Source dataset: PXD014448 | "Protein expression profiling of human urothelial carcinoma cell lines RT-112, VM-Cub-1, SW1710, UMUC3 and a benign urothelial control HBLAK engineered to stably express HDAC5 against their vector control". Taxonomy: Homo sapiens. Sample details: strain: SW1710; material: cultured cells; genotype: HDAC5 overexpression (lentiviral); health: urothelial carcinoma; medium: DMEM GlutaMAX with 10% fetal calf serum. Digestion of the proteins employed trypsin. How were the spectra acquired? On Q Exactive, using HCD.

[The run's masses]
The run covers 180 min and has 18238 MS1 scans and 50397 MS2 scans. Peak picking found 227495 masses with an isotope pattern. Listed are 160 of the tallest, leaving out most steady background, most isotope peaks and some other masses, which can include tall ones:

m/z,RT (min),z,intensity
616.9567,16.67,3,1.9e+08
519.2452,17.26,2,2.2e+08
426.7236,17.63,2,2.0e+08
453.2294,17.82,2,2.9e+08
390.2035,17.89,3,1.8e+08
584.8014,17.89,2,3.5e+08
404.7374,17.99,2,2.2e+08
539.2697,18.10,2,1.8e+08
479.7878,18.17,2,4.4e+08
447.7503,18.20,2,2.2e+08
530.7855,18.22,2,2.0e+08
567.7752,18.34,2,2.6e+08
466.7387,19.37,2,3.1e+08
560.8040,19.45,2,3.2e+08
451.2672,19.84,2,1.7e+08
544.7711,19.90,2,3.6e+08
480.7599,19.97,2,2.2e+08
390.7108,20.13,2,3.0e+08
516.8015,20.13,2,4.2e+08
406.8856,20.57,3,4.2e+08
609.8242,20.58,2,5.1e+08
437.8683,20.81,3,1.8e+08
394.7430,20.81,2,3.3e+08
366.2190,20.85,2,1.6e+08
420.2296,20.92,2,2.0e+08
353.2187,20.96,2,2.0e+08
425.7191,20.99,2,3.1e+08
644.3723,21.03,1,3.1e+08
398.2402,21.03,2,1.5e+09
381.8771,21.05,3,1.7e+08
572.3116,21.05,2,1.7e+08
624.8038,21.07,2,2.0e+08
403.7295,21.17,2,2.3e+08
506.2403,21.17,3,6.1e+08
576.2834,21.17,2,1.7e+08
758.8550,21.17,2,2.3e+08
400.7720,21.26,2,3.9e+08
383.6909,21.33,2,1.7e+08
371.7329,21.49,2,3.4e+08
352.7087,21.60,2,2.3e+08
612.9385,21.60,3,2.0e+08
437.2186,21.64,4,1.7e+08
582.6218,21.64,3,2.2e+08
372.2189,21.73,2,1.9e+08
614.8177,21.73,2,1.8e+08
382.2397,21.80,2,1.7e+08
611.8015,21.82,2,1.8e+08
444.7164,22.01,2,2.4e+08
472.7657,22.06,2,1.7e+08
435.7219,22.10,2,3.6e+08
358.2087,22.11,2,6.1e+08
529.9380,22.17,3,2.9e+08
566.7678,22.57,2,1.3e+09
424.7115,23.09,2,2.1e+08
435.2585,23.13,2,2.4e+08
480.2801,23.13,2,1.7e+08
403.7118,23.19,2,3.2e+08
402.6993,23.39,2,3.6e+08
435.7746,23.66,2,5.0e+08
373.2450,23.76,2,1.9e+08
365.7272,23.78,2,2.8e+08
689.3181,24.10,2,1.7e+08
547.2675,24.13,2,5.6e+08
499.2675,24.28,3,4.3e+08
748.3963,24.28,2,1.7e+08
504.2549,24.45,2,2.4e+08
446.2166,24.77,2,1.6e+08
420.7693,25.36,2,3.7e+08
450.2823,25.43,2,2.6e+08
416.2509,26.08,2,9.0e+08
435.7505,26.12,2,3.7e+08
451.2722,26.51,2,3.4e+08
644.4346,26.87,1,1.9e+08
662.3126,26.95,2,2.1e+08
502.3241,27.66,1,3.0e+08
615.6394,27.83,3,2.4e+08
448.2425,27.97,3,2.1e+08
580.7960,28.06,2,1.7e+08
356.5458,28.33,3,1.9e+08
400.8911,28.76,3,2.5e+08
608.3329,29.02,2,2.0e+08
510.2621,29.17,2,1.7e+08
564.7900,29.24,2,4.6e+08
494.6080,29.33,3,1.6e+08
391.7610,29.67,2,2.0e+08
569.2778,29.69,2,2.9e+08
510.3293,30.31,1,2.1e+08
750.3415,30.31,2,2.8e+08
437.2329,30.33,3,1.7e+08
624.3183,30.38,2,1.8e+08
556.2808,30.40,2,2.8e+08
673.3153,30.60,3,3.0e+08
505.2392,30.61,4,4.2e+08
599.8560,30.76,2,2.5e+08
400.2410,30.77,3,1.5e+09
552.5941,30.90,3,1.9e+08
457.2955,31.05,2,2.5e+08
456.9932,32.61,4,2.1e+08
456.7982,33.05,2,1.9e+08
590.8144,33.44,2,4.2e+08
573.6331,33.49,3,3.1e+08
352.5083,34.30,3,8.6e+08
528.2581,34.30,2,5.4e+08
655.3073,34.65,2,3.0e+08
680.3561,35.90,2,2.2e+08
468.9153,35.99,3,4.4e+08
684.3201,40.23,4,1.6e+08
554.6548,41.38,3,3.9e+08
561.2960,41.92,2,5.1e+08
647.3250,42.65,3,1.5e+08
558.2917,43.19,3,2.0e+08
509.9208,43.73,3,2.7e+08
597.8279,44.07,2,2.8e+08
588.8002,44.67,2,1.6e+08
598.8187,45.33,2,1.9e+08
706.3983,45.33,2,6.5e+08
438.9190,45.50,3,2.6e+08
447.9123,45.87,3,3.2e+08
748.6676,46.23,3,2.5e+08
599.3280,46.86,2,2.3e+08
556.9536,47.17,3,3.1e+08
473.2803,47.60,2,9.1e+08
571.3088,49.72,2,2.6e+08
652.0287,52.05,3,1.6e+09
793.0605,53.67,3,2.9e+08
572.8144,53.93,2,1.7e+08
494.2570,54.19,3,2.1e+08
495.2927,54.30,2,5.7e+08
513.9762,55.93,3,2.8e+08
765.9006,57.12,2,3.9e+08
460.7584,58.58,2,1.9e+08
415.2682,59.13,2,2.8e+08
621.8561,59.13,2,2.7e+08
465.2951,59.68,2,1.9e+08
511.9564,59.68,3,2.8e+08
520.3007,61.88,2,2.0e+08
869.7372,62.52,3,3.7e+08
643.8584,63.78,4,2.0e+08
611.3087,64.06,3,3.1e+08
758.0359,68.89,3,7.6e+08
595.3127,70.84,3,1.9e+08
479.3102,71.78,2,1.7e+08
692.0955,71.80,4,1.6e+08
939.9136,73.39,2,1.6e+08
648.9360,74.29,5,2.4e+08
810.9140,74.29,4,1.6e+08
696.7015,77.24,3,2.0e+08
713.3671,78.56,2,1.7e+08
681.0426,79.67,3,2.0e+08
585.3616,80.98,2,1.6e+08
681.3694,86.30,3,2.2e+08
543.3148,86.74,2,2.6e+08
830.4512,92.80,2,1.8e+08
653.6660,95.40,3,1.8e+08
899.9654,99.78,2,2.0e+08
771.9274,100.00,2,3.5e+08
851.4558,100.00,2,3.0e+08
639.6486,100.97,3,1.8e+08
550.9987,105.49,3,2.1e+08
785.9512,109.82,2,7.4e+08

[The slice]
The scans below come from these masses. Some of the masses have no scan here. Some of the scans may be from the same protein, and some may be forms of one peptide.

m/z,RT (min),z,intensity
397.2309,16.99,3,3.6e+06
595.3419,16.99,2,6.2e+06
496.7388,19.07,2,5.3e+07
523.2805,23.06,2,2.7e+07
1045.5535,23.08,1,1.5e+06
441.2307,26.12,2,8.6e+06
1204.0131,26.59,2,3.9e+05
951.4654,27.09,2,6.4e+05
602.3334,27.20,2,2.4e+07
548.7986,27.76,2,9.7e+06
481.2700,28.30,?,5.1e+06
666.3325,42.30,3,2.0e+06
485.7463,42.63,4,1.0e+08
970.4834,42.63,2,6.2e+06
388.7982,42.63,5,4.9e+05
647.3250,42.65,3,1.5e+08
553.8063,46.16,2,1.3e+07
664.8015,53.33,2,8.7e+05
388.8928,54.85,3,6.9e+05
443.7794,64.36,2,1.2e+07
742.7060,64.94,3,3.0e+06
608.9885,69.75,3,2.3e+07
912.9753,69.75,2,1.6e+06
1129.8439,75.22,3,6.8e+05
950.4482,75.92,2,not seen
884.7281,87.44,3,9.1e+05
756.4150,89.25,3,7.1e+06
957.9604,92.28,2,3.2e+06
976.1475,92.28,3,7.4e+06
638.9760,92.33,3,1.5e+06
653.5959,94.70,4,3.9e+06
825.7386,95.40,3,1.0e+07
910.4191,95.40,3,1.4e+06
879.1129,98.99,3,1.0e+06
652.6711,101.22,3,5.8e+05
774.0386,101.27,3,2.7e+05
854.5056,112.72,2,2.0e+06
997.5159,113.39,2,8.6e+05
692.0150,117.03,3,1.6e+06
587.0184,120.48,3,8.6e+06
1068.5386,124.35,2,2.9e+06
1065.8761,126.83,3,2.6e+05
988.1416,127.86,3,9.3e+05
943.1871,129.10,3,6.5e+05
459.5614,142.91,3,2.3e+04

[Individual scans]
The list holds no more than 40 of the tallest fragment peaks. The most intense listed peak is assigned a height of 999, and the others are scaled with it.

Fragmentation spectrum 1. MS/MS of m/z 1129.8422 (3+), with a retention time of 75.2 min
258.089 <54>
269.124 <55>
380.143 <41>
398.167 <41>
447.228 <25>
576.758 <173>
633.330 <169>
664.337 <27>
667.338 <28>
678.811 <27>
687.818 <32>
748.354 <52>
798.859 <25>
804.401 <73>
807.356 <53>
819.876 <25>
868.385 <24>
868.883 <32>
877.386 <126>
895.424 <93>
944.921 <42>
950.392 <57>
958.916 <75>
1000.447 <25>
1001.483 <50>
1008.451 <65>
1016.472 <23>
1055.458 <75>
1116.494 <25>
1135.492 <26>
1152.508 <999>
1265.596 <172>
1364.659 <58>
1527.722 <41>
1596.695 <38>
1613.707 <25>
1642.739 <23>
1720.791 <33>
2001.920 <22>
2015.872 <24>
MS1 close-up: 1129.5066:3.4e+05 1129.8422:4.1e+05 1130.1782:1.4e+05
Top hit: [Carbamyl]-GM[Oxidation]QELGVHPDQETYTDYVIPC[Carbamidomethyl]FDSVNSAR
How sure: very weak, 30%
Lower-ranked matches: none in contention
Peak labels: internal PC[Carbamidomethyl] = 258.089, internal YTD = 380.143, y_4 = 447.228, y_10²⁺ = 576.758, y_6 = 633.330, y_7 = 748.354, y_8 = 895.424, y_16-H2O²⁺ = 944.921, b_9 = 1008.451, y_9 = 1055.458, y_10-NH3 = 1135.492, y_10 = 1152.508, y_11 = 1265.596, y_12 = 1364.659, y_13 = 1527.722, y_14 = 1642.739

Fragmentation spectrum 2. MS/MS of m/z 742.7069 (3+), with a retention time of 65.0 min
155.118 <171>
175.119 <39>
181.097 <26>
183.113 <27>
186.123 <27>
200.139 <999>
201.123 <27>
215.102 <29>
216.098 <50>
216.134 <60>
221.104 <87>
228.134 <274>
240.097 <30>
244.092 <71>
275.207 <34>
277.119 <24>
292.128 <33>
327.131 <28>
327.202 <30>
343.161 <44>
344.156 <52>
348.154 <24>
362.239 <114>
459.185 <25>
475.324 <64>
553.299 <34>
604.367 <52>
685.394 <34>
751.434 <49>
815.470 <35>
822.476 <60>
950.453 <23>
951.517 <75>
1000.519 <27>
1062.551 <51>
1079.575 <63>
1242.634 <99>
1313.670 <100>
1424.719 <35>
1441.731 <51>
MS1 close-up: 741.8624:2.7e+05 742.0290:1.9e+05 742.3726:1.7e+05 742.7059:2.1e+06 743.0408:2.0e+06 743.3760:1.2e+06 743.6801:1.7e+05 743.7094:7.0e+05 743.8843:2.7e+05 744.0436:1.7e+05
Top hit: [Carbamidomethyl]-GIVDQSQQAYQEAFEISKK
How sure: moderate, 70%
Lower-ranked matches: none in contention
Peak labels: internal IS-H2O = 183.113, a_2 = 200.139, internal IS = 201.123, internal VD = 215.102, internal QS = 216.098, internal SK = 216.134, b_2 = 228.134, internal DQ = 244.092, y_2 = 275.207, internal FE = 277.119, internal YQ = 292.128, b_3 = 327.202, internal VDQ = 343.161, internal QSQ = 344.156, internal EAF = 348.154, y_3 = 362.239, internal DQSQ = 459.185, y_4 = 475.324, y_5 = 604.367, y_6 = 751.434, y_7 = 822.476, y_16²⁺ = 950.453, y_8 = 951.517, y_9-NH3 = 1062.551, y_9 = 1079.575, y_10 = 1242.634, y_11 = 1313.670, y_12 = 1441.731

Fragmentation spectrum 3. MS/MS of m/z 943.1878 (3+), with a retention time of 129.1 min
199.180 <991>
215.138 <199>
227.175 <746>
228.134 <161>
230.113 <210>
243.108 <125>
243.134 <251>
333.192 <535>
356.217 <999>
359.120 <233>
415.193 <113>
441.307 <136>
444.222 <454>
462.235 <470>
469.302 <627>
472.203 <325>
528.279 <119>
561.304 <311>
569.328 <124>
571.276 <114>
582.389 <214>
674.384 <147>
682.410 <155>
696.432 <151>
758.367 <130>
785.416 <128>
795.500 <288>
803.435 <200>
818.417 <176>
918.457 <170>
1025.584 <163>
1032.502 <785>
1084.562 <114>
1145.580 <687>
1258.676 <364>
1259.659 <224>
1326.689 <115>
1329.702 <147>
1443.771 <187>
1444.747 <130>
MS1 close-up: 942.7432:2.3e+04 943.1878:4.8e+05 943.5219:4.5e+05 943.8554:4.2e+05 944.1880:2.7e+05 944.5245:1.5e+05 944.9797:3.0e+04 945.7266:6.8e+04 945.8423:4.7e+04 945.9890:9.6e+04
Top hit: LIDDQDISISLLSLRILSFHNNTSL
How sure: weak, 40%
Lower-ranked matches: none in contention
Peak labels: a_2 = 199.180, b_2 = 227.175, internal DDQ = 359.120, internal IDDQ = 472.203, y_9 = 1032.502, y_10 = 1145.580, b_12 = 1326.689

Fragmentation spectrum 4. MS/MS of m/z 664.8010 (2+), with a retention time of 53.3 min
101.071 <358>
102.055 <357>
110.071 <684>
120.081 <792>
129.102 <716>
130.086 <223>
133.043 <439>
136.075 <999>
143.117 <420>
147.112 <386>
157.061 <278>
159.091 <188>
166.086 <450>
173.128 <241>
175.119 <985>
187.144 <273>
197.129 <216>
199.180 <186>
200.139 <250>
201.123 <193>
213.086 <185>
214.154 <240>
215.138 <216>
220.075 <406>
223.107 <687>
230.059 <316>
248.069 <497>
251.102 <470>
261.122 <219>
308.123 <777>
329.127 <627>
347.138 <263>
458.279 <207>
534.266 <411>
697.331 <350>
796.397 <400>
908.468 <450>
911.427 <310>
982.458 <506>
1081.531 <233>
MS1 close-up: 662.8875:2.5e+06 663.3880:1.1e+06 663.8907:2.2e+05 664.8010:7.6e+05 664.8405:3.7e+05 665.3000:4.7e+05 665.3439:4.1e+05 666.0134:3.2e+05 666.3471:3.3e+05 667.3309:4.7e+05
Top hit: C[Carbamidomethyl]SVADVYPFDR
How sure: very strong, 99%
Lower-ranked matches: none in contention
Peak labels: F immonium = 120.081, a_1 = 133.043, Y immonium = 136.075, y_1 = 175.119, a_2 = 220.075, b_2-H2O = 230.059, b_2 = 248.069, internal YP = 261.122, b_3-H2O = 329.127, b_3 = 347.138, y_4 = 534.266, y_5 = 697.331, y_6 = 796.397, y_7 = 911.427, y_8 = 982.458, y_9 = 1081.531

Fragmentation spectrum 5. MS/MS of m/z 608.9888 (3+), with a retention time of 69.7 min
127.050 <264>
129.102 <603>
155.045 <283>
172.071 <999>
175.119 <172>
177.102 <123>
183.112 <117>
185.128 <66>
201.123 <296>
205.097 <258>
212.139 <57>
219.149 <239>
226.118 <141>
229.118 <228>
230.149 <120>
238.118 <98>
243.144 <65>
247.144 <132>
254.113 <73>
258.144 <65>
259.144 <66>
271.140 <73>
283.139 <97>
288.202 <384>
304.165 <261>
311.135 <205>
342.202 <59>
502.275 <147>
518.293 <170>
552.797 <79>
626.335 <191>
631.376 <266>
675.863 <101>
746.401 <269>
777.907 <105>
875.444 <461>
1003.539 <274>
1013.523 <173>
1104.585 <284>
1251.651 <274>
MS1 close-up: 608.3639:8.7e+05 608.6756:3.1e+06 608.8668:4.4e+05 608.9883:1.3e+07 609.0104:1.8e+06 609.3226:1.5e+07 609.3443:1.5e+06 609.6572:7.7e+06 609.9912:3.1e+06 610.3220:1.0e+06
Top hit: GNVGFVFTKEDLTEIR
How sure: very strong, 99%
Lower-ranked matches: none in contention
Peak labels: b_2-NH3 = 155.045, b_2 = 172.071, y_1 = 175.119, internal GF-CO = 177.102, internal DL-CO = 201.123, internal GF = 205.097, internal TK-H2O = 212.139, internal FV-CO = 219.149, internal DL = 229.118, internal TK = 230.149, a_3 = 243.144, internal FV = 247.144, b_3-NH3 = 254.113, internal KE = 258.144, b_3 = 271.140, y_2 = 288.202, internal VGF = 304.165, b_4-NH3 = 311.135, y_8²⁺ = 502.275, y_4 = 518.293, y_9²⁺ = 552.797, y_10²⁺ = 626.335, y_5 = 631.376, y_11²⁺ = 675.863, y_6 = 746.401, y_13²⁺ = 777.907, y_7 = 875.444, y_8 = 1003.539, y_9 = 1104.585, y_10 = 1251.651

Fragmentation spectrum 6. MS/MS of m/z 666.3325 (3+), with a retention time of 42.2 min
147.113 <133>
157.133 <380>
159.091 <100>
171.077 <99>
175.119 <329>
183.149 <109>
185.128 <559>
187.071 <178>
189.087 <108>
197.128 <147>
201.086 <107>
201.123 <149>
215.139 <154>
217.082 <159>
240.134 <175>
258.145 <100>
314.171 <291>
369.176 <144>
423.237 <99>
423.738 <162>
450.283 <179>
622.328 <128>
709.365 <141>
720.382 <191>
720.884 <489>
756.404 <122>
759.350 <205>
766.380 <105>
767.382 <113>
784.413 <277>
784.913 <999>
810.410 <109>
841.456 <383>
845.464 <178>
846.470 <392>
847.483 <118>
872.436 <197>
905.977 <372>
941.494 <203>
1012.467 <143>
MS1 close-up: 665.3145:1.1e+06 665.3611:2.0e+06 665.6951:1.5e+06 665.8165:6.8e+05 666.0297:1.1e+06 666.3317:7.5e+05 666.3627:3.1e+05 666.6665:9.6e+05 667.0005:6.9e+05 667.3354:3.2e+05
Top hit: TDLEK[Carbamidomethyl]DIISDTSGDFRK
How sure: weak, 40%
Lower-ranked matches: [Carbamidomethyl]-TDLEKDIISDTSGDFRK, very weak, 15%; TDLE[Carbamidomethyl]KDIISDTSGDFRK, very weak, 10%
The fragments leave the site open.
Peak labels (top candidate): y_1 = 147.113, a_2 = 189.087, b_2 = 217.082, y_3 = 450.283, y_5 = 622.328, y_6 = 709.365, b_6 = 759.350, y_7 = 810.410, b_7 = 872.436, y_9 = 1012.467

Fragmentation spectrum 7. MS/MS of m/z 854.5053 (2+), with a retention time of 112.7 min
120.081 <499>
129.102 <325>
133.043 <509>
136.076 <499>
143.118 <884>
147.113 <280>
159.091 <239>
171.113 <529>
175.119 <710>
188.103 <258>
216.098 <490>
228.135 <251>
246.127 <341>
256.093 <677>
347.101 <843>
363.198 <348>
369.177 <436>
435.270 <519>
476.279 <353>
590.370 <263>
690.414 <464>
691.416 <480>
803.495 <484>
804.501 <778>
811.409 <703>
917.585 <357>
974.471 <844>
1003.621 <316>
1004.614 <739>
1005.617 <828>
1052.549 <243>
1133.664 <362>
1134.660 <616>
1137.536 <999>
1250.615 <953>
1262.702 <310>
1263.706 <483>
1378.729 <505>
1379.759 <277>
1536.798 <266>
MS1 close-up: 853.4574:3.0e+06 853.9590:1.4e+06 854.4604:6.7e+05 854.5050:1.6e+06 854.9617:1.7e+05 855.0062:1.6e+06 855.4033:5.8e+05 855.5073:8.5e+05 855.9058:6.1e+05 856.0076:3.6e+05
Top hit: [Carbamidomethyl]-SALSGHLETVILGLLK
How sure: very weak, 25%
Lower-ranked matches: none in contention
Peak labels: y_1-H2O = 129.102, y_1 = 147.113, a_2 = 188.103, b_2 = 216.098, y_13²⁺ = 690.414, b_10 = 1052.549

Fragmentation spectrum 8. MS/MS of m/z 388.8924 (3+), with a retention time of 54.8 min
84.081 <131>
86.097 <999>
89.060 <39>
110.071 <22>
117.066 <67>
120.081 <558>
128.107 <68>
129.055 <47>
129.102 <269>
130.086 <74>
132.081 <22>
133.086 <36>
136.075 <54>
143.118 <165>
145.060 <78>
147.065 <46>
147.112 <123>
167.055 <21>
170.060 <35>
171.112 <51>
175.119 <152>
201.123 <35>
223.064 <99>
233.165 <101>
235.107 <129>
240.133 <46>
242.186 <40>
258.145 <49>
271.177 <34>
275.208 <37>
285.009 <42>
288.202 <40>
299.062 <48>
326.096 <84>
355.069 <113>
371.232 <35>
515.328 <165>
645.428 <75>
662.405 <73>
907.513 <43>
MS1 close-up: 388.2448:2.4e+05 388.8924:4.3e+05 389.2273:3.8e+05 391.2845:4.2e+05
Top hit: SGIDFGSLLKK
How sure: very strong, 99%
Lower-ranked matches: none in contention
Peak labels: K-NH3 immonium = 84.081, L/I immonium = 86.097, a_2 = 117.066, F immonium = 120.081, y_1-H2O = 129.102, y_1-NH3 = 130.086, internal GI-CO = 143.118, b_2 = 145.060, y_1 = 147.112, internal GI = 171.112, internal SL = 201.123, b_3-H2O = 240.133, internal LK = 242.186, b_3 = 258.145, y_2 = 275.208, y_6 = 645.428

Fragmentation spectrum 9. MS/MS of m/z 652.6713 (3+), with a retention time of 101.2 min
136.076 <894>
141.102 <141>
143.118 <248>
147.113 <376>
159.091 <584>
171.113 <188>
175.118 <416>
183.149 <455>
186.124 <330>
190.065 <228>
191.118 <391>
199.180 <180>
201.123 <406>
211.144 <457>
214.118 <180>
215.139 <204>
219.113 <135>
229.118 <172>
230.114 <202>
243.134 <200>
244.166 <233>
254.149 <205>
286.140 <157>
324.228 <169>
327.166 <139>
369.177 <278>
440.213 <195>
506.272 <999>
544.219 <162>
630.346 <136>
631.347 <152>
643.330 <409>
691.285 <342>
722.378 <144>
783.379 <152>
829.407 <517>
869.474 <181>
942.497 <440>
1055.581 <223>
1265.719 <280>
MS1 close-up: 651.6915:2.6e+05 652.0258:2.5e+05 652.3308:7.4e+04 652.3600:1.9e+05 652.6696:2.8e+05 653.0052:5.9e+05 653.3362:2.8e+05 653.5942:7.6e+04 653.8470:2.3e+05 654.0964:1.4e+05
Top hit: [Carbamidomethyl]-C[Carbamidomethyl]PTQFPLILWHPYAR
How sure: moderate, 65%
Lower-ranked matches: none in contention
Peak labels: Y immonium = 136.076, W immonium = 159.091, y_1 = 175.118, internal PL-CO = 183.149, a_1 = 190.065, internal PL = 211.144, internal TQ = 230.114, internal PLI = 324.228, internal PTQ = 327.166, y_4 = 506.272, b_4 = 544.219, y_5 = 643.330, b_5 = 691.285, y_6 = 829.407, y_7 = 942.497, y_8 = 1055.581, y_10 = 1265.719

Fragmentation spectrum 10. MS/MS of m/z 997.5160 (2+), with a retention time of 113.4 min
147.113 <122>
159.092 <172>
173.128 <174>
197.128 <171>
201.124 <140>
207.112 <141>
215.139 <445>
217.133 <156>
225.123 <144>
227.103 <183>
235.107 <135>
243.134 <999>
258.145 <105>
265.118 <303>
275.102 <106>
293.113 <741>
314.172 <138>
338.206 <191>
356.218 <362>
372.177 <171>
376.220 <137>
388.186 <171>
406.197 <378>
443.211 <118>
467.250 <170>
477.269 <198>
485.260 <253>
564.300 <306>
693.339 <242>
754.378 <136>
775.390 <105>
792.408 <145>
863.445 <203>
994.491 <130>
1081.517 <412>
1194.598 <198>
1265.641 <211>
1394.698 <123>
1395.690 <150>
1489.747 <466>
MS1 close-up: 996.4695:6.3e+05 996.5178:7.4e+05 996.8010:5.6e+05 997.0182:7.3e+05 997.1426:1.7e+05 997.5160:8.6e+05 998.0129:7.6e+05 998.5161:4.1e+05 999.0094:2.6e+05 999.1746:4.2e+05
Top hit: EYLVPELSSEVQSLWSK
How sure: strong, 90%
Lower-ranked matches: none in contention
Peak labels: y_1 = 147.113, W immonium = 159.092, a_2 = 265.118, b_2-H2O = 275.102, b_2 = 293.113, internal YLV = 376.220, b_3-H2O = 388.186, b_3 = 406.197, y_13 = 1489.747

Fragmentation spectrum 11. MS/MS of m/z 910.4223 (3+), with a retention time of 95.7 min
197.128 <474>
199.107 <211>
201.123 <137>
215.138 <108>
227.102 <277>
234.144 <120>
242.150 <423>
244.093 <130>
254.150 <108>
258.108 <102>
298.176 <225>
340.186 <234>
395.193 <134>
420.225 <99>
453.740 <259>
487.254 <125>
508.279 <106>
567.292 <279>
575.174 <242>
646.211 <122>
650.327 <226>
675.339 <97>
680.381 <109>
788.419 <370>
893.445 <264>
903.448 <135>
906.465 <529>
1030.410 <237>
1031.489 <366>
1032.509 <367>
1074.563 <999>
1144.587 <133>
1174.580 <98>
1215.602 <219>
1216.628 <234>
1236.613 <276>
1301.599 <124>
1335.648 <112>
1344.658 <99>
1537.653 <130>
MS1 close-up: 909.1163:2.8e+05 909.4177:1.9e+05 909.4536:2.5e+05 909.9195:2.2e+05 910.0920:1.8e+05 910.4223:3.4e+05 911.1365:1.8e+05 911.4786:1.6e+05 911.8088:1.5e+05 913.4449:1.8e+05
Top hit: LQEGGSVTM[Oxidation]TC[Carbamidomethyl]SSEGLPAPEIFWSK selected as M+2
How sure: strong, 90%
Lower-ranked matches: none in contention
Peak labels: y_2 = 234.144, b_2 = 242.150, internal EGG = 244.093, internal PEI = 340.186, internal PAPE = 395.193, y_3 = 420.225, y_7²⁺ = 453.740, internal PEIF = 487.254, internal PAPEI = 508.279, y_4 = 567.292, y_5 = 680.381, y_7 = 906.465, y_9 = 1074.563

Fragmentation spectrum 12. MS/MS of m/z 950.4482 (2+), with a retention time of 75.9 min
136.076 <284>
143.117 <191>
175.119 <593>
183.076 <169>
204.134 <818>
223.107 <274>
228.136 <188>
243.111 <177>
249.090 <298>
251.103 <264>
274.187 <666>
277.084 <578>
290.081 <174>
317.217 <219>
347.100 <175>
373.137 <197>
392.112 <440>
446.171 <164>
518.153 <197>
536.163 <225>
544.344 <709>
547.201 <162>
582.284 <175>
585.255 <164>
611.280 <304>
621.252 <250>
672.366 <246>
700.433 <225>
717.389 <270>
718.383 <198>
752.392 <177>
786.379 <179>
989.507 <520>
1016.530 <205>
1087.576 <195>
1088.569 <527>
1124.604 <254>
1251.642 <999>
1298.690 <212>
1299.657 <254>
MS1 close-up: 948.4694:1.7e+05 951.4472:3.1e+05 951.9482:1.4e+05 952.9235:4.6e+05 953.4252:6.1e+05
Top hit: M[Oxidation]EDSGIYVC[Carbamidomethyl]EGVNLIGK
How sure: very strong, 99%
Lower-ranked matches: none in contention
Peak labels: Y immonium = 136.076, y_2 = 204.134, internal NL = 228.136, a_2 = 249.090, b_2 = 277.084, internal C[Carbamidomethyl]E = 290.081, y_3 = 317.217, internal C[Carbamidomethyl]EG = 347.100, b_3 = 392.112, internal VC[Carbamidomethyl]EG = 446.171, b_5-H2O = 518.153, b_5 = 536.163, y_5 = 544.344, y_7 = 700.433, y_9 = 989.507, y_10 = 1088.569, y_11 = 1251.642

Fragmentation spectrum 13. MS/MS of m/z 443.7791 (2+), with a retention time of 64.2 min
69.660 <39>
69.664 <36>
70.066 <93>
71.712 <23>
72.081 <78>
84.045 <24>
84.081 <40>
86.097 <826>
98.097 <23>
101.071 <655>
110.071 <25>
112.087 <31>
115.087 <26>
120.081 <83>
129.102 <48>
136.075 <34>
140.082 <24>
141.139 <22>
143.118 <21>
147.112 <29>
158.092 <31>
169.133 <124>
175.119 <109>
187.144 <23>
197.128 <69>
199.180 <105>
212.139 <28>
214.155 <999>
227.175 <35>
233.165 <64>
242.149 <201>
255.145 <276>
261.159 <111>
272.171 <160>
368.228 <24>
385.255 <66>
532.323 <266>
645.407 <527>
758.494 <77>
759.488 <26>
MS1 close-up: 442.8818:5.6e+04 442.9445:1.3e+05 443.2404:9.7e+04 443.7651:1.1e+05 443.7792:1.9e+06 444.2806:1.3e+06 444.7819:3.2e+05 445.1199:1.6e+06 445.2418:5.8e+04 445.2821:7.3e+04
Top hit: QILLPFR
How sure: weak, 55%
Lower-ranked matches: none in contention
Peak labels: P immonium = 70.066, Q-NH3 immonium = 84.045, L/I immonium = 86.097, a_1 = 101.071, R-NH3 immonium = 112.087, F immonium = 120.081, y_1-NH3 = 158.092, y_1 = 175.119, internal IL-CO = 199.180, a_2 = 214.155, internal IL = 227.175, b_2 = 242.149, y_4 = 532.323, y_5 = 645.407, y_6 = 758.494

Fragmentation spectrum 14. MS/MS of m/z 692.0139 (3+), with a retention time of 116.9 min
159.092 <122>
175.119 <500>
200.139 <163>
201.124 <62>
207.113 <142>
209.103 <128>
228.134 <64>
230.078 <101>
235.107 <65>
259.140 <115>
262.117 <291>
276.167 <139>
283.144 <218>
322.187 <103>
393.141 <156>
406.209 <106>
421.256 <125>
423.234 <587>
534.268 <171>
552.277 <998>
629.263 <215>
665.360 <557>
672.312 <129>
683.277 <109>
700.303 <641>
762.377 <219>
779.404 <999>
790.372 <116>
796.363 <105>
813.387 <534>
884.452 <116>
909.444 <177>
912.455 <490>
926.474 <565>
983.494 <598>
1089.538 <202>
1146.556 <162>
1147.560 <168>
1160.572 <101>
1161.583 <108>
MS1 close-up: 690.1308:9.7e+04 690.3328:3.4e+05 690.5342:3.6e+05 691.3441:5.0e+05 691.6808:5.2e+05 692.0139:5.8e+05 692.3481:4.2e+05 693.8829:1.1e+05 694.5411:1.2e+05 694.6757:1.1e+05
Top hit: NDYVHALVTYFNIEFTK
How sure: strong, 90%
Lower-ranked matches: none in contention
Peak labels: b_2 = 230.078, internal HAL = 322.187, b_3 = 393.141, internal VHAL = 421.256, b_5 = 629.263, a_6 = 672.312, b_6-NH3 = 683.277, b_6 = 700.303, b_7-NH3 = 796.363, b_7 = 813.387, b_8 = 912.455

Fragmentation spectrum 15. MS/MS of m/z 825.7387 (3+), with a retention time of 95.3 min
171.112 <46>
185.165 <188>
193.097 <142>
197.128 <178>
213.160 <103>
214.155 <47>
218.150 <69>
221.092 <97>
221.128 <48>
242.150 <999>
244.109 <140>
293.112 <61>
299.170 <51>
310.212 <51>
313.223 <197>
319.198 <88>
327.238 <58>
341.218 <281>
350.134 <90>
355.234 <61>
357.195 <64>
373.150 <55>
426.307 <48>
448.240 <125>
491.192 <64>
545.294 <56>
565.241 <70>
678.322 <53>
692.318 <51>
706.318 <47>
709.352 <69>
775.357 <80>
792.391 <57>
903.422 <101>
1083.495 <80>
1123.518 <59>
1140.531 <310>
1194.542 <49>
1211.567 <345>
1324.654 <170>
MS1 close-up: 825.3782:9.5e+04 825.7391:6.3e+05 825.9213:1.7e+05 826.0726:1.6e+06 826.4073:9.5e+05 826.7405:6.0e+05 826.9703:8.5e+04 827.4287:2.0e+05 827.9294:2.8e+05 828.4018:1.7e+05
Top hit: not identified

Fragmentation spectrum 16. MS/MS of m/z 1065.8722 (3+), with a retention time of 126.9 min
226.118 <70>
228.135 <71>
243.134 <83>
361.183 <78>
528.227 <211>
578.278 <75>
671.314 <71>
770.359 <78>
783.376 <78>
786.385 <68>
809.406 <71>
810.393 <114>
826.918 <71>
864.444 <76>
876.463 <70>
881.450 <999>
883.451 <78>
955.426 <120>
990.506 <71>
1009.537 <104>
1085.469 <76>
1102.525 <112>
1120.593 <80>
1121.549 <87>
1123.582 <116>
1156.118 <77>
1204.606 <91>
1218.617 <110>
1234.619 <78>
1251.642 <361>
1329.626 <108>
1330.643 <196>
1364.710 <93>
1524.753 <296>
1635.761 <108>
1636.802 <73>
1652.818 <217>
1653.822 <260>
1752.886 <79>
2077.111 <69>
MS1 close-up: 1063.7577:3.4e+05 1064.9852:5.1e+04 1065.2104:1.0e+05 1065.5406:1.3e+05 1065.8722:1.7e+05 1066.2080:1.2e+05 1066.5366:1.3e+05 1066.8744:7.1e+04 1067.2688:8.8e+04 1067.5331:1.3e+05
Top hit: EVKGDLENAFLN[Deamidated]LVQC[Carbamidomethyl]IQNKPLYFADR
How sure: moderate, 75%
Lower-ranked matches: EVKGDLENAFLNLVQ[Deamidated]C[Carbamidomethyl]IQNKPLYFADR, very weak, 10%
The fragments leave the site open.
Peak labels (top candidate): internal VQ = 228.135, internal LE = 243.134, y_3 = 361.183, y_5 = 671.314, y_13²⁺ = 826.918, y_14²⁺ = 876.463, y_7 = 881.450, y_16²⁺ = 990.506, y_8 = 1009.537, y_18²⁺ = 1120.593, y_9 = 1123.582, y_19²⁺ = 1156.118, y_20-NH3²⁺ = 1204.606, y_10-NH3 = 1234.619, y_10 = 1251.642, y_11 = 1364.710, y_12 = 1524.753, y_13 = 1652.818, b_15-H2O = 1653.822

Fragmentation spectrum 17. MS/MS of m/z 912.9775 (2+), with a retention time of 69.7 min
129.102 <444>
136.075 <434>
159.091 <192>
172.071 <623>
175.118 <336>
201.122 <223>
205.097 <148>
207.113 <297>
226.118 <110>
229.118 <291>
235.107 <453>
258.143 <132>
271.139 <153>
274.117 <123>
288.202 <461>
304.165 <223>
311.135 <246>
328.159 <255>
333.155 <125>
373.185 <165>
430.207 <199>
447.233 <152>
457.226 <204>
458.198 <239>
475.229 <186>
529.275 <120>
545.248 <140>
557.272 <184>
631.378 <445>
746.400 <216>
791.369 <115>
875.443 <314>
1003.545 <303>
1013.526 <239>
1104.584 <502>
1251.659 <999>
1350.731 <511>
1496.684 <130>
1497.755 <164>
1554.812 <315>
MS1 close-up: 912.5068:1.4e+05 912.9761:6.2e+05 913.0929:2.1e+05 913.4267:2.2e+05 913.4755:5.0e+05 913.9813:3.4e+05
Same neutral mass as scan 5, at another charge and at about the same time. Recurring here: that scan's y_1, y_2, y_5, y_6, y_7, y_8, y_9 and y_10.
Top hit: GNVGFVFTKEDLTEIR
How sure: very strong, 99%
Lower-ranked matches: none in contention
Peak labels: b_2 = 172.071, y_1 = 175.118, internal DL-CO = 201.122, internal GF = 205.097, internal DL = 229.118, internal KE = 258.143, b_3 = 271.139, y_2 = 288.202, internal VGF = 304.165, b_4-NH3 = 311.135, b_4 = 328.159, a_5 = 447.233, b_5-NH3 = 458.198, b_5 = 475.229, b_6-NH3 = 557.272, y_5 = 631.378, y_6 = 746.400, y_7 = 875.443, y_8 = 1003.545, y_9 = 1104.584, y_10 = 1251.659, y_11 = 1350.731, y_13 = 1554.812

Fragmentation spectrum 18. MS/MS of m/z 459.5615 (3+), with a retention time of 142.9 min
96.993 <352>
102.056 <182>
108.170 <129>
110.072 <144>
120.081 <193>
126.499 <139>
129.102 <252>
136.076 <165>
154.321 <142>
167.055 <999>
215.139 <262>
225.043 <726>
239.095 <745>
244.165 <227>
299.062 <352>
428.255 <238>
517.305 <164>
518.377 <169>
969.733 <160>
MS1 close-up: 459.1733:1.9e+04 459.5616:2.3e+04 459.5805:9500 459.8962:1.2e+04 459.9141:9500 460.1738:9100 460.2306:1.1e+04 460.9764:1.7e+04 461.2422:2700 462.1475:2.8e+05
Top hit: KKEEEEEETPK selected as M+1
How sure: weak, 50%
Lower-ranked matches: none in contention
Peak labels: E immonium = 102.056, b_2²⁺ = 129.102, y_2 = 244.165

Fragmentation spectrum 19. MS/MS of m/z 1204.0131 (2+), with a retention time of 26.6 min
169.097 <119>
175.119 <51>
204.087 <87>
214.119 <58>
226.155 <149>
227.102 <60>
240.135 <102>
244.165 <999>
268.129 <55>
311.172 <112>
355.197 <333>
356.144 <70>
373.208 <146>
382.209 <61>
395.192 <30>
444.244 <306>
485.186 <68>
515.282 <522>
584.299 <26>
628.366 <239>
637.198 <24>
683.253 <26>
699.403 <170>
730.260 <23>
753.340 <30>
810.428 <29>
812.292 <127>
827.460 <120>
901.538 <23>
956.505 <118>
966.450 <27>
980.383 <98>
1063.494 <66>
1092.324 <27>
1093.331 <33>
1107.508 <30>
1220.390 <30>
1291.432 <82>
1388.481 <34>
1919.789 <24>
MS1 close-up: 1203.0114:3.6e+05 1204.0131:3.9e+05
Top hit: none found

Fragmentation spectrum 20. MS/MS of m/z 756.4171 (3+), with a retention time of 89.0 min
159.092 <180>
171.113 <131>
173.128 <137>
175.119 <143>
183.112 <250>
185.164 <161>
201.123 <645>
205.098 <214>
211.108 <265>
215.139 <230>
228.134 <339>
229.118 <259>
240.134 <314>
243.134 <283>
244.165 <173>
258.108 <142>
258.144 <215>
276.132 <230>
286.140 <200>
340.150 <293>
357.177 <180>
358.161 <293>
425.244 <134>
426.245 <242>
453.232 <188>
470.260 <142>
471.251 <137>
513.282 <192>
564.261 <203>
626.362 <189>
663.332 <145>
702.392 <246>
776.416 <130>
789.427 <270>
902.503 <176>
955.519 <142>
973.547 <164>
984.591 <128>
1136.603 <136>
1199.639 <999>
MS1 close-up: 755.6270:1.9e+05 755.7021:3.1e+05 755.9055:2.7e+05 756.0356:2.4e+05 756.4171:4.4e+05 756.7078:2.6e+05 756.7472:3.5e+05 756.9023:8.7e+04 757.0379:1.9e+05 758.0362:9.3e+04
Top hit: EVELIVQEKPFTVEISPGPR
How sure: strong, 90%
Lower-ranked matches: none in contention
Peak labels: y_1 = 175.119, a_2 = 201.123, b_2-H2O = 211.108, internal EL-CO = 215.139, internal VQ = 228.134, b_2 = 229.118, internal EK-H2O = 240.134, internal EL = 243.134, internal QE = 258.108, internal EK = 258.144, b_3-H2O = 340.150, internal VQE = 357.177, b_3 = 358.161, y_4 = 426.245, b_4-H2O = 453.232, internal IVQE = 470.260, y_5 = 513.282, y_6 = 626.362, y_9 = 955.519, y_11 = 1199.639

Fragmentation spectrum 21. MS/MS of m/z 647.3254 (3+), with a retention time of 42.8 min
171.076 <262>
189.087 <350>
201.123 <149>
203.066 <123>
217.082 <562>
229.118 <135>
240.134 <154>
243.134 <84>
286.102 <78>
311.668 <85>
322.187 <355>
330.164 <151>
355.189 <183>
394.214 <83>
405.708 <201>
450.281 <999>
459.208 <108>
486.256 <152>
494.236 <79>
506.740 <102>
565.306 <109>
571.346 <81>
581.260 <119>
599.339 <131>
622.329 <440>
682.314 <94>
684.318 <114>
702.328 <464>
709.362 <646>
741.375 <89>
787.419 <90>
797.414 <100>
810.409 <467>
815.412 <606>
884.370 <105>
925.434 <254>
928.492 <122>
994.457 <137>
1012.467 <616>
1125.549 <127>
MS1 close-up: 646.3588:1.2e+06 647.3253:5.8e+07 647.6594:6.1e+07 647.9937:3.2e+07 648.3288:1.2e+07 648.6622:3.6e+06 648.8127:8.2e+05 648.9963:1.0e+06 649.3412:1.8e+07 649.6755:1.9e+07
Top hit: TDLEKDIISDTSGDFRK
How sure: very strong, 99%
Lower-ranked matches: none in contention
Peak labels: a_2 = 189.087, internal IS = 201.123, internal SD = 203.066, b_2 = 217.082, internal DL = 229.118, internal LE = 243.134, y_5²⁺ = 311.668, b_3 = 330.164, y_7²⁺ = 405.708, y_3 = 450.281, b_4 = 459.208, internal DLEK = 486.256, y_9²⁺ = 506.740, y_4 = 565.306, y_5 = 622.329, b_6-H2O = 684.318, b_6 = 702.328, y_6 = 709.362, y_13²⁺ = 741.375, a_7 = 787.419, y_7 = 810.409, b_7 = 815.412, y_8 = 925.434, b_8 = 928.492, y_9-H2O = 994.457, y_9 = 1012.467, y_10 = 1125.549

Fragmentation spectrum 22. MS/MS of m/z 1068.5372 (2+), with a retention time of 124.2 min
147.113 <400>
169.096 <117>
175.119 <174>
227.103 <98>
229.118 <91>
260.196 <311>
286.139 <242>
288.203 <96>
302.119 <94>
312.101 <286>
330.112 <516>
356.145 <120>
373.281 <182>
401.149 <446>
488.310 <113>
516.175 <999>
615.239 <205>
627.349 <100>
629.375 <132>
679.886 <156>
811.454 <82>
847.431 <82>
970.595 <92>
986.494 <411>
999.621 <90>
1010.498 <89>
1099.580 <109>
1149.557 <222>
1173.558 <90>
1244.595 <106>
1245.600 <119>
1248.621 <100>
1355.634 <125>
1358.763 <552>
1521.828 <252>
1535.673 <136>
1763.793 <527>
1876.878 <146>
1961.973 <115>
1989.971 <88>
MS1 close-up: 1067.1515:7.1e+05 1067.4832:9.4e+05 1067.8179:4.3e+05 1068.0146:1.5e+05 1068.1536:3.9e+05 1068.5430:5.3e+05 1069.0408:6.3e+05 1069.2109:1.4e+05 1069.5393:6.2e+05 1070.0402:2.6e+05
Top hit: C[Pyro-carbamidomethyl]SVADVYPFDRLEIDLLK
How sure: moderate, 70%
Lower-ranked matches: none in contention
Peak labels: y_1 = 147.113, internal ID = 229.118, y_2 = 260.196, internal VAD = 286.139, a_3 = 302.119, b_3-H2O = 312.101, b_3 = 330.112, y_3 = 373.281, b_4 = 401.149, y_4 = 488.310, b_5 = 516.175, b_6 = 615.239, y_11²⁺ = 679.886, y_8 = 999.621, y_11 = 1358.763, y_12 = 1521.828, b_13 = 1535.673, b_15 = 1763.793, b_16 = 1876.878, a_17 = 1961.973, b_17 = 1989.971

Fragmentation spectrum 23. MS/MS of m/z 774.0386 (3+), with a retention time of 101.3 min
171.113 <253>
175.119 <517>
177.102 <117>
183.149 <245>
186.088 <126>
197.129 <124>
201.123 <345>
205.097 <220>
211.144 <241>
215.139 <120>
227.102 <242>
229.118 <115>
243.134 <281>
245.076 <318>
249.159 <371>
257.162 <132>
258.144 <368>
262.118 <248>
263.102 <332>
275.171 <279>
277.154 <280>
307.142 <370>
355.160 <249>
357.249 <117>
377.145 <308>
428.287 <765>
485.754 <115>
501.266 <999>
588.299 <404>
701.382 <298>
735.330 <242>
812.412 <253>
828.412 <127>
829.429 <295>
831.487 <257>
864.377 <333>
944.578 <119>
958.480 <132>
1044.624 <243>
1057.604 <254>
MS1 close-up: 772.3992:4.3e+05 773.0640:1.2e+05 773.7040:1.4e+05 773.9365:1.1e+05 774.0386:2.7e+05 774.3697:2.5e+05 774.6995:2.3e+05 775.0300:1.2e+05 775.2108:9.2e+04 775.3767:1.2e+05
Top hit: GGFDWSLHFQWEQLSPEQK selected as M+1
How sure: strong, 90%
Lower-ranked matches: none in contention
Peak labels: y_2-H2O = 257.162, y_2-NH3 = 258.144, b_3 = 262.118, y_2 = 275.171, internal PEQ = 355.160, b_4 = 377.145, y_4 = 501.266, y_5 = 588.299, y_6 = 701.382, y_7-NH3 = 812.412, y_8 = 958.480

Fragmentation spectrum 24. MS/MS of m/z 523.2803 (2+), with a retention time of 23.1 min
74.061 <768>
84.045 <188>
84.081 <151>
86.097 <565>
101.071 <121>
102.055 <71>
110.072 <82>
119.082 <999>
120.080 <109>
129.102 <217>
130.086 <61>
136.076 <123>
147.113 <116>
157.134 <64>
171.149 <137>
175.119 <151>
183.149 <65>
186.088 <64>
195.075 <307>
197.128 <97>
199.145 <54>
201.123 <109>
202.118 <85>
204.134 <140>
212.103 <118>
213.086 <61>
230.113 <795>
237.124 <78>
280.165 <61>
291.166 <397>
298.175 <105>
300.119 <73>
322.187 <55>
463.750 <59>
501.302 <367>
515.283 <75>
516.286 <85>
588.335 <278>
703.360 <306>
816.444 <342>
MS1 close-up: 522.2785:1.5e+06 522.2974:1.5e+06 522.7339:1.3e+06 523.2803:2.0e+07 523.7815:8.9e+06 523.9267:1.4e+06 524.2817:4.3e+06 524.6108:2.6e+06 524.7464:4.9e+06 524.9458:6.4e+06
Top hit: TQIDSPLSGK
How sure: very strong, 99%
Lower-ranked matches: none in contention
Peak labels: a_1 = 74.061, Q-NH3 immonium = 84.045, K-NH3 immonium = 84.081, L/I immonium = 86.097, Q immonium = 101.071, y_1-H2O = 129.102, y_1-NH3 = 130.086, y_1 = 147.113, internal LS = 201.123, a_2 = 202.118, y_2 = 204.134, b_2-H2O = 212.103, b_2-NH3 = 213.086, b_2 = 230.113, internal SPL-H2O = 280.165, y_3 = 291.166, internal SPL = 298.175, internal DSP = 300.119, y_9-H2O²⁺ = 463.750, y_5 = 501.302, y_6 = 588.335, y_7 = 703.360, y_8 = 816.444

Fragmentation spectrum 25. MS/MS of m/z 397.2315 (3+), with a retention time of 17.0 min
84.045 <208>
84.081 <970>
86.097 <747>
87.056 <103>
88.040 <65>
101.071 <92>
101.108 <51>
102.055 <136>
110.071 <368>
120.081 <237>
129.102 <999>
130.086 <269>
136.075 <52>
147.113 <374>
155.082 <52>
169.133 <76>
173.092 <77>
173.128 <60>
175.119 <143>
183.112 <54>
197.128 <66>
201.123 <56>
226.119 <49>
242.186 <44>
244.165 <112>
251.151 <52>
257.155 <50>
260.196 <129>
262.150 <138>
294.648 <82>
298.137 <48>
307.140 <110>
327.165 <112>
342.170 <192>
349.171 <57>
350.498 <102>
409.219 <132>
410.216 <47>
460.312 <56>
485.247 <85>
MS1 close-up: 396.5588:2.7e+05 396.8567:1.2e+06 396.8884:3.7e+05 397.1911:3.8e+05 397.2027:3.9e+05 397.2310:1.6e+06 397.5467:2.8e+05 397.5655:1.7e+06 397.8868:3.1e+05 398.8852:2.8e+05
Top hit: KKAETGDTVLK
How sure: strong, 90%
Lower-ranked matches: none in contention
Peak labels: E-H2O immonium = 84.045, K-NH3 immonium = 84.081, L/I immonium = 86.097, D immonium = 88.040, a_1 = 101.108, E immonium = 102.055, b_2²⁺ = 129.102, y_1-NH3 = 130.086, y_1 = 147.113, y_2-H2O = 242.186, y_2 = 260.196, y_4 = 460.312

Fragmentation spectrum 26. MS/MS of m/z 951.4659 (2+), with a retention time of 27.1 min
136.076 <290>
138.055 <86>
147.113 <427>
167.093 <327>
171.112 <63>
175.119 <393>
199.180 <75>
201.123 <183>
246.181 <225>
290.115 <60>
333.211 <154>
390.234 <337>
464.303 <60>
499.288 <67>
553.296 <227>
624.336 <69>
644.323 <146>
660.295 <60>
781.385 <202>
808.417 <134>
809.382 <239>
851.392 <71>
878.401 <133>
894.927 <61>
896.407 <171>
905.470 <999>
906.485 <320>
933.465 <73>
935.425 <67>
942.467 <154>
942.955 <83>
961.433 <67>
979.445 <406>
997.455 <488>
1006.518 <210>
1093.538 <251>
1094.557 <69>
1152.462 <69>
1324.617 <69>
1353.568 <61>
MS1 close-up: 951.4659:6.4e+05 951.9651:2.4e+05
Top hit: LSLEGDH[Carbamidomethyl]STPPSAYGSVK
How sure: moderate, 70%
Lower-ranked matches: none in contention
Peak labels: Y immonium = 136.076, y_1 = 147.113, b_2 = 201.123, y_2 = 246.181, y_3 = 333.211, y_4 = 390.234, y_5 = 553.296, y_6 = 624.336, y_12²⁺ = 644.323, a_7 = 781.385, y_8 = 808.417, b_7 = 809.382, b_17²⁺ = 878.401, y_17²⁺ = 894.927, b_8 = 896.407, y_9 = 905.470, p-H2O²⁺ = 942.467, p-NH3²⁺ = 942.955, b_9-H2O = 979.445, b_9 = 997.455, y_10 = 1006.518, y_11 = 1093.538

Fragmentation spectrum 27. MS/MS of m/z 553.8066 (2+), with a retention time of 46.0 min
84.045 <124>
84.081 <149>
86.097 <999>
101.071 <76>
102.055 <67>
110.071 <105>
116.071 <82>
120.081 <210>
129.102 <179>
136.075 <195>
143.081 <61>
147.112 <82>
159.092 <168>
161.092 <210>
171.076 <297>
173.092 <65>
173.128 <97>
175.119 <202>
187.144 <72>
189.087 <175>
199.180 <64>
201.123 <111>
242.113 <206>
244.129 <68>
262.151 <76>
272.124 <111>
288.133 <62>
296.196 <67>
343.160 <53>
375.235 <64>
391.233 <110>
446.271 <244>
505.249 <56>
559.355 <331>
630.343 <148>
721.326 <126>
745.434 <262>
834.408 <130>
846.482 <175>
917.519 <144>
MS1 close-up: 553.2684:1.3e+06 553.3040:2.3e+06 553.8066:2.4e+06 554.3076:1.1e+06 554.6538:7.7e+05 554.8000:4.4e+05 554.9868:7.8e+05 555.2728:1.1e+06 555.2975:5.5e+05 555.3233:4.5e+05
Top hit: LSLYPGDTIK
How sure: moderate, 80%
Lower-ranked matches: none in contention
Peak labels: K-NH3 immonium = 84.081, L/I immonium = 86.097, y_1-H2O = 129.102, Y immonium = 136.075, y_1 = 147.112, a_2 = 173.128, b_2 = 201.123, b_3-H2O = 296.196, y_6 = 630.343

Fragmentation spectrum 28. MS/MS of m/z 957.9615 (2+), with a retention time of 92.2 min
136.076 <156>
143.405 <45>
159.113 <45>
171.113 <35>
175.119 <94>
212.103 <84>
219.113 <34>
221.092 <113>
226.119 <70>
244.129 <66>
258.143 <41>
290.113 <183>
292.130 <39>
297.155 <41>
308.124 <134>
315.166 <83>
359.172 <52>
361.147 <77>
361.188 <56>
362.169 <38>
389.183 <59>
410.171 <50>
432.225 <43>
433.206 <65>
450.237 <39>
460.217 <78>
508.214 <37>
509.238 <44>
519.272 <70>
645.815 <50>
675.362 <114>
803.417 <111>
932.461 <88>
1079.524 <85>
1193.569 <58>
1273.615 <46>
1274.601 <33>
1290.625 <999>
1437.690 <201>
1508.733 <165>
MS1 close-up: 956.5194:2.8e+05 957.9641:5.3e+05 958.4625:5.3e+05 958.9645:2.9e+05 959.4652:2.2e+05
Top hit: YGSVAFPNFEQGVAC[Carbamidomethyl]LR
How sure: very strong, 99%
Lower-ranked matches: none in contention
Peak labels: Y immonium = 136.076, internal VA = 171.113, y_1 = 175.119, internal PN = 212.103, internal AF = 219.113, b_2 = 221.092, internal GSV-H2O = 226.119, internal GSV = 244.129, internal SVA = 258.143, b_3-H2O = 290.113, b_3 = 308.124, internal GSVA = 315.166, internal FPN = 359.172, b_4-H2O = 389.183, b_5-H2O = 460.217, y_4 = 519.272, y_11²⁺ = 645.815, y_6 = 675.362, y_7 = 803.417, y_8 = 932.461, y_9 = 1079.524, y_10 = 1193.569, y_11 = 1290.625, y_12 = 1437.690, y_13 = 1508.733

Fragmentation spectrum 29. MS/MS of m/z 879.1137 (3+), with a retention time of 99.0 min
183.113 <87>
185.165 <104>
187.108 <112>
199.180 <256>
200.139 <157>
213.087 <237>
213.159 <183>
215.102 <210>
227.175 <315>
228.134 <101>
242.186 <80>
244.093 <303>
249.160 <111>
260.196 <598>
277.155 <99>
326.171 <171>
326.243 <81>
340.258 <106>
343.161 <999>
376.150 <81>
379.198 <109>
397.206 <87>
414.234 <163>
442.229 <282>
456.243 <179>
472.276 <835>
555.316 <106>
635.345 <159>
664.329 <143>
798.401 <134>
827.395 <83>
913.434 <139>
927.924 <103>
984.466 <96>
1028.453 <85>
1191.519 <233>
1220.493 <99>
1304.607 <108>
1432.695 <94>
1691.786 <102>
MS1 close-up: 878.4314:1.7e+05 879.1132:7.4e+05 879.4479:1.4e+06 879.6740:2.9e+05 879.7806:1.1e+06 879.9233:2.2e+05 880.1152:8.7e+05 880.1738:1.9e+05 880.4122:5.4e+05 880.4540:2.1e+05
Top hit: VDQVIILYSGDKIYDDYYPDLK
How sure: very strong, 99%
Lower-ranked matches: none in contention
Peak labels: internal VI-CO = 185.165, a_2 = 187.108, internal II-CO = 199.180, internal QV-CO = 200.139, internal PD = 213.087, internal VI = 213.159, b_2 = 215.102, internal II = 227.175, internal QV = 228.134, y_2-H2O = 242.186, internal DQ = 244.093, internal LY-CO = 249.160, y_2 = 260.196, internal LY = 277.155, internal PDL = 326.171, internal VII = 326.243, internal IIL = 340.258, b_3 = 343.161, internal YPD = 376.150, a_4 = 414.234, b_4 = 442.229, internal DQVI = 456.243, y_4 = 472.276, b_5 = 555.316, y_5 = 635.345, y_6 = 798.401, y_7 = 913.434, y_15²⁺ = 927.924, y_16²⁺ = 984.466, y_8 = 1028.453, y_9 = 1191.519, y_10 = 1304.607, y_11 = 1432.695, y_14 = 1691.786

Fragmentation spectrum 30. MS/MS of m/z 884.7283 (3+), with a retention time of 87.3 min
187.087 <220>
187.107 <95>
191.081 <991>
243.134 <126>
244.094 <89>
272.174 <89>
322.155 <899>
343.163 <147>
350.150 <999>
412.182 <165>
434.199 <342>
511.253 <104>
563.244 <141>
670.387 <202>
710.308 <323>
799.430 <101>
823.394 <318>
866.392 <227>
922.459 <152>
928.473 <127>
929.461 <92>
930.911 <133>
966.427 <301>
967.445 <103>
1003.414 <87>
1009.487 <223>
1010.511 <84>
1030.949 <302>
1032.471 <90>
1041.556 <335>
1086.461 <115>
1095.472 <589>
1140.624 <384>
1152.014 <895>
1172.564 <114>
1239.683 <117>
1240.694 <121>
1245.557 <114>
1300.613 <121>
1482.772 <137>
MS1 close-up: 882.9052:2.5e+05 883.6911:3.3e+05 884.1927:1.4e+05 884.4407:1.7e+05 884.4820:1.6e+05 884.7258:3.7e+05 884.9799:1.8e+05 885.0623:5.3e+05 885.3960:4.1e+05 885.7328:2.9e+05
Top hit: YWLEEAEC[Carbamidomethyl]RDQYSVIFESGDR
How sure: very strong, 99%
Lower-ranked matches: none in contention
Peak labels: internal SV = 187.107, internal LE = 243.134, internal DQ = 244.094, a_2 = 322.155, b_2 = 350.150, y_4 = 434.199, y_5 = 563.244, y_6 = 710.308, y_7 = 823.394, y_14²⁺ = 866.392, y_8 = 922.459, y_15²⁺ = 930.911, y_16²⁺ = 966.427, y_9 = 1009.487, y_17²⁺ = 1030.949, y_18-H2O²⁺ = 1086.461, y_18²⁺ = 1095.472, y_19²⁺ = 1152.014, y_10 = 1172.564, y_11 = 1300.613

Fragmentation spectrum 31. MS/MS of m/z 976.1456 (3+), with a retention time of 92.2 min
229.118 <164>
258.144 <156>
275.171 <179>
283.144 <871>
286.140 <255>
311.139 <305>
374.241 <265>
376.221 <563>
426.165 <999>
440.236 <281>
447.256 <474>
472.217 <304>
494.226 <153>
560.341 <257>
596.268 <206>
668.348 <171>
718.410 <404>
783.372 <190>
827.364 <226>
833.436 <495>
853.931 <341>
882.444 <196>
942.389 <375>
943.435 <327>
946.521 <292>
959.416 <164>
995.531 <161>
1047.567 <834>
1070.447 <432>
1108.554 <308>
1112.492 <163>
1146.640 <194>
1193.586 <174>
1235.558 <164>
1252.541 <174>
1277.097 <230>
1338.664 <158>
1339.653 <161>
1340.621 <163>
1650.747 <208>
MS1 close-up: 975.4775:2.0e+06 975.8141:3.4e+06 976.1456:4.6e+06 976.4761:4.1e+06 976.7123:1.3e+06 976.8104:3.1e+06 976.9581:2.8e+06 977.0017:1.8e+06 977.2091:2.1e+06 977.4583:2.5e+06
Top hit: RAEDGSVIDYELIDQDARDLYDAGVK
How sure: weak, 60%
Lower-ranked matches: none in contention
Peak labels: y_4 = 374.241, b_4 = 472.217, b_11 = 1235.558, b_22²⁺ = 1277.097

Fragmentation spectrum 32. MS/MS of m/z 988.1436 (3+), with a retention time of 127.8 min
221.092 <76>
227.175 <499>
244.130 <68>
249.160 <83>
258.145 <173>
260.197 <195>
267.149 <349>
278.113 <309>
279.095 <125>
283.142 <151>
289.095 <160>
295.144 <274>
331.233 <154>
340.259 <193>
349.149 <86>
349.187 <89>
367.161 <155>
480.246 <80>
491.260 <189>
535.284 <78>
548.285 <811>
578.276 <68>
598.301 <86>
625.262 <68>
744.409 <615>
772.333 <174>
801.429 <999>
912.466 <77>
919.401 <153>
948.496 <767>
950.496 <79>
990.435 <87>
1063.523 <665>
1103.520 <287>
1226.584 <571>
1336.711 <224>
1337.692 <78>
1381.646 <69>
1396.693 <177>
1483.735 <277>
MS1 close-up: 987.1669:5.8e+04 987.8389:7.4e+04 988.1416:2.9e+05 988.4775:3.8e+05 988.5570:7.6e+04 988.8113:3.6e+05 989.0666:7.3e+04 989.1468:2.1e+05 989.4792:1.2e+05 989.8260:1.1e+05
Top hit: FFYDQAFAIYGGVSGLYDFGPVGC[Carbamidomethyl]ALK
How sure: very strong, 99%
Lower-ranked matches: none in contention
Peak labels: internal YG = 221.092, internal GVS = 244.130, internal SGL = 258.145, y_2 = 260.197, a_2 = 267.149, internal YGG = 278.113, internal YD = 279.095, internal GC[Carbamidomethyl]A = 289.095, b_2 = 295.144, y_3 = 331.233, y_4 = 491.260, y_5 = 548.285, internal PVGC[Carbamidomethyl]AL = 598.301, y_7 = 744.409, b_6 = 772.333, y_8 = 801.429, b_7 = 919.401, y_9 = 948.496, b_8 = 990.435, y_10 = 1063.523, b_9 = 1103.520, y_11 = 1226.584, y_13 = 1396.693, y_14 = 1483.735

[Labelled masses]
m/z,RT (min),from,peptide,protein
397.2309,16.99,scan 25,KKAETGDTVLK,VCAM1
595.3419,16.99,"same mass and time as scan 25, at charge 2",KKAETGDTVLK,VCAM1
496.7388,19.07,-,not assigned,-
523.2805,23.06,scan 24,TQIDSPLSGK,VCAM1
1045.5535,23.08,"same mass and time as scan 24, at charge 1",TQIDSPLSGK,VCAM1
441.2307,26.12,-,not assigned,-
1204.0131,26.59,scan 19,not assigned,-
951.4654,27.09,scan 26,LSLEGDH[Carbamidomethyl]STPPSAYGSVK (uncertain),"ANXA2 (or a close relative), if the peptide is right"
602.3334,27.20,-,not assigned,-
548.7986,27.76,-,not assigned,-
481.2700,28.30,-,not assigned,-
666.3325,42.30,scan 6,TDLEK[Carbamidomethyl]DIISDTSGDFRK (only a guess),"ANXA2 (or a close relative), if the peptide is right"
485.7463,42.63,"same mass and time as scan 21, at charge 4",TDLEKDIISDTSGDFRK,ANXA2 (or a close relative)
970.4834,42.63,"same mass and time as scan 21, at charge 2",TDLEKDIISDTSGDFRK,ANXA2 (or a close relative)
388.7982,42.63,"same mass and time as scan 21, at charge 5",TDLEKDIISDTSGDFRK,ANXA2 (or a close relative)
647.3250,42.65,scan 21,TDLEKDIISDTSGDFRK,ANXA2 (or a close relative)
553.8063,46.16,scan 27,LSLYPGDTIK (uncertain),"PTPN13, if the peptide is right"
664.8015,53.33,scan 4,C[Carbamidomethyl]SVADVYPFDR,VCAM1
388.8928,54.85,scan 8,SGIDFGSLLKK,ABCC4
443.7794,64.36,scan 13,QILLPFR (uncertain),"OGDH (or a close relative), if the peptide is right"
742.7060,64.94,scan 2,[Carbamidomethyl]-GIVDQSQQAYQEAFEISKK (uncertain),"YWHAZ, if the peptide is right"
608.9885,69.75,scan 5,GNVGFVFTKEDLTEIR,RPLP0 (or a close relative)
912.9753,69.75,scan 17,GNVGFVFTKEDLTEIR,RPLP0 (or a close relative)
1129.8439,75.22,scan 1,[Carbamyl]-GM[Oxidation]QELGVHPDQETYTDYVIPC[Carbamidomethyl]FDSVNSAR (only a guess),"LRPPRC, if the peptide is right"
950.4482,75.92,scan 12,M[Oxidation]EDSGIYVC[Carbamidomethyl]EGVNLIGK,VCAM1
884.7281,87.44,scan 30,YWLEEAEC[Carbamidomethyl]RDQYSVIFESGDR,EIF3B
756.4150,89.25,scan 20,EVELIVQEKPFTVEISPGPR,VCAM1
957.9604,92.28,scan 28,YGSVAFPNFEQGVAC[Carbamidomethyl]LR,AGPS
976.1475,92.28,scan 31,RAEDGSVIDYELIDQDARDLYDAGVK (uncertain),"ANXA2, if the peptide is right"
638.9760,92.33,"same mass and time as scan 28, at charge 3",YGSVAFPNFEQGVAC[Carbamidomethyl]LR,AGPS
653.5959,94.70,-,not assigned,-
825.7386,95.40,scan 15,not assigned,-
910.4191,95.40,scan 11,LQEGGSVTM[Oxidation]TC[Carbamidomethyl]SSEGLPAPEIFWSK selected as M+2,VCAM1
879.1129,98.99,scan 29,VDQVIILYSGDKIYDDYYPDLK,CXADR
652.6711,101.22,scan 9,[Carbamidomethyl]-C[Carbamidomethyl]PTQFPLILWHPYAR (uncertain),"NIBAN2, if the peptide is right"
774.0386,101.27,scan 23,GGFDWSLHFQWEQLSPEQK selected as M+1,GALNT14
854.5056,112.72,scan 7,[Carbamidomethyl]-SALSGHLETVILGLLK (only a guess),"ANXA2 (or a close relative), if the peptide is right"
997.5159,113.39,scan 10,EYLVPELSSEVQSLWSK,QRSL1
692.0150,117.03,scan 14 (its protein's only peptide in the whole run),NDYVHALVTYFNIEFTK,PRMT8 (rests on one peptide)
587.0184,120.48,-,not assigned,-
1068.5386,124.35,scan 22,C[Pyro-carbamidomethyl]SVADVYPFDRLEIDLLK (uncertain),"VCAM1, if the peptide is right"
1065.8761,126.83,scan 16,EVKGDLENAFLN[Deamidated]LVQC[Carbamidomethyl]IQNKPLYFADR (site uncertain),ANXA2
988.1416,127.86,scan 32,FFYDQAFAIYGGVSGLYDFGPVGC[Carbamidomethyl]ALK,GARS1
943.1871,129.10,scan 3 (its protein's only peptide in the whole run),LIDDQDISISLLSLRILSFHNNTSL (only a guess),"SPG11, if the peptide is right (rests on one peptide)"
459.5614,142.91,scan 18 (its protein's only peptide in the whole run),KKEEEEEETPK selected as M+1 (only a guess),"LIG1, if the peptide is right (rests on one peptide)"

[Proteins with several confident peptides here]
- Scans 4, 11, 12, 20, 24 and 25: 6 peptides of Vascular cell adhesion protein 1 (VCAM1, P19320). These scans cover residues 137-147, 236-260, 283-299, 303-322, 349-358 and 637-647 of its 739 residues. Scan 22 may belong here too.
- Scans 16 and 21: 2 peptides of Annexin A2 (ANXA2, P07355). These scans cover residues 153-169 and 247-273 of its 339 residues. 1 of the peptides could also come from a close relative. Scans 6, 7, 26 and 31 may belong here too.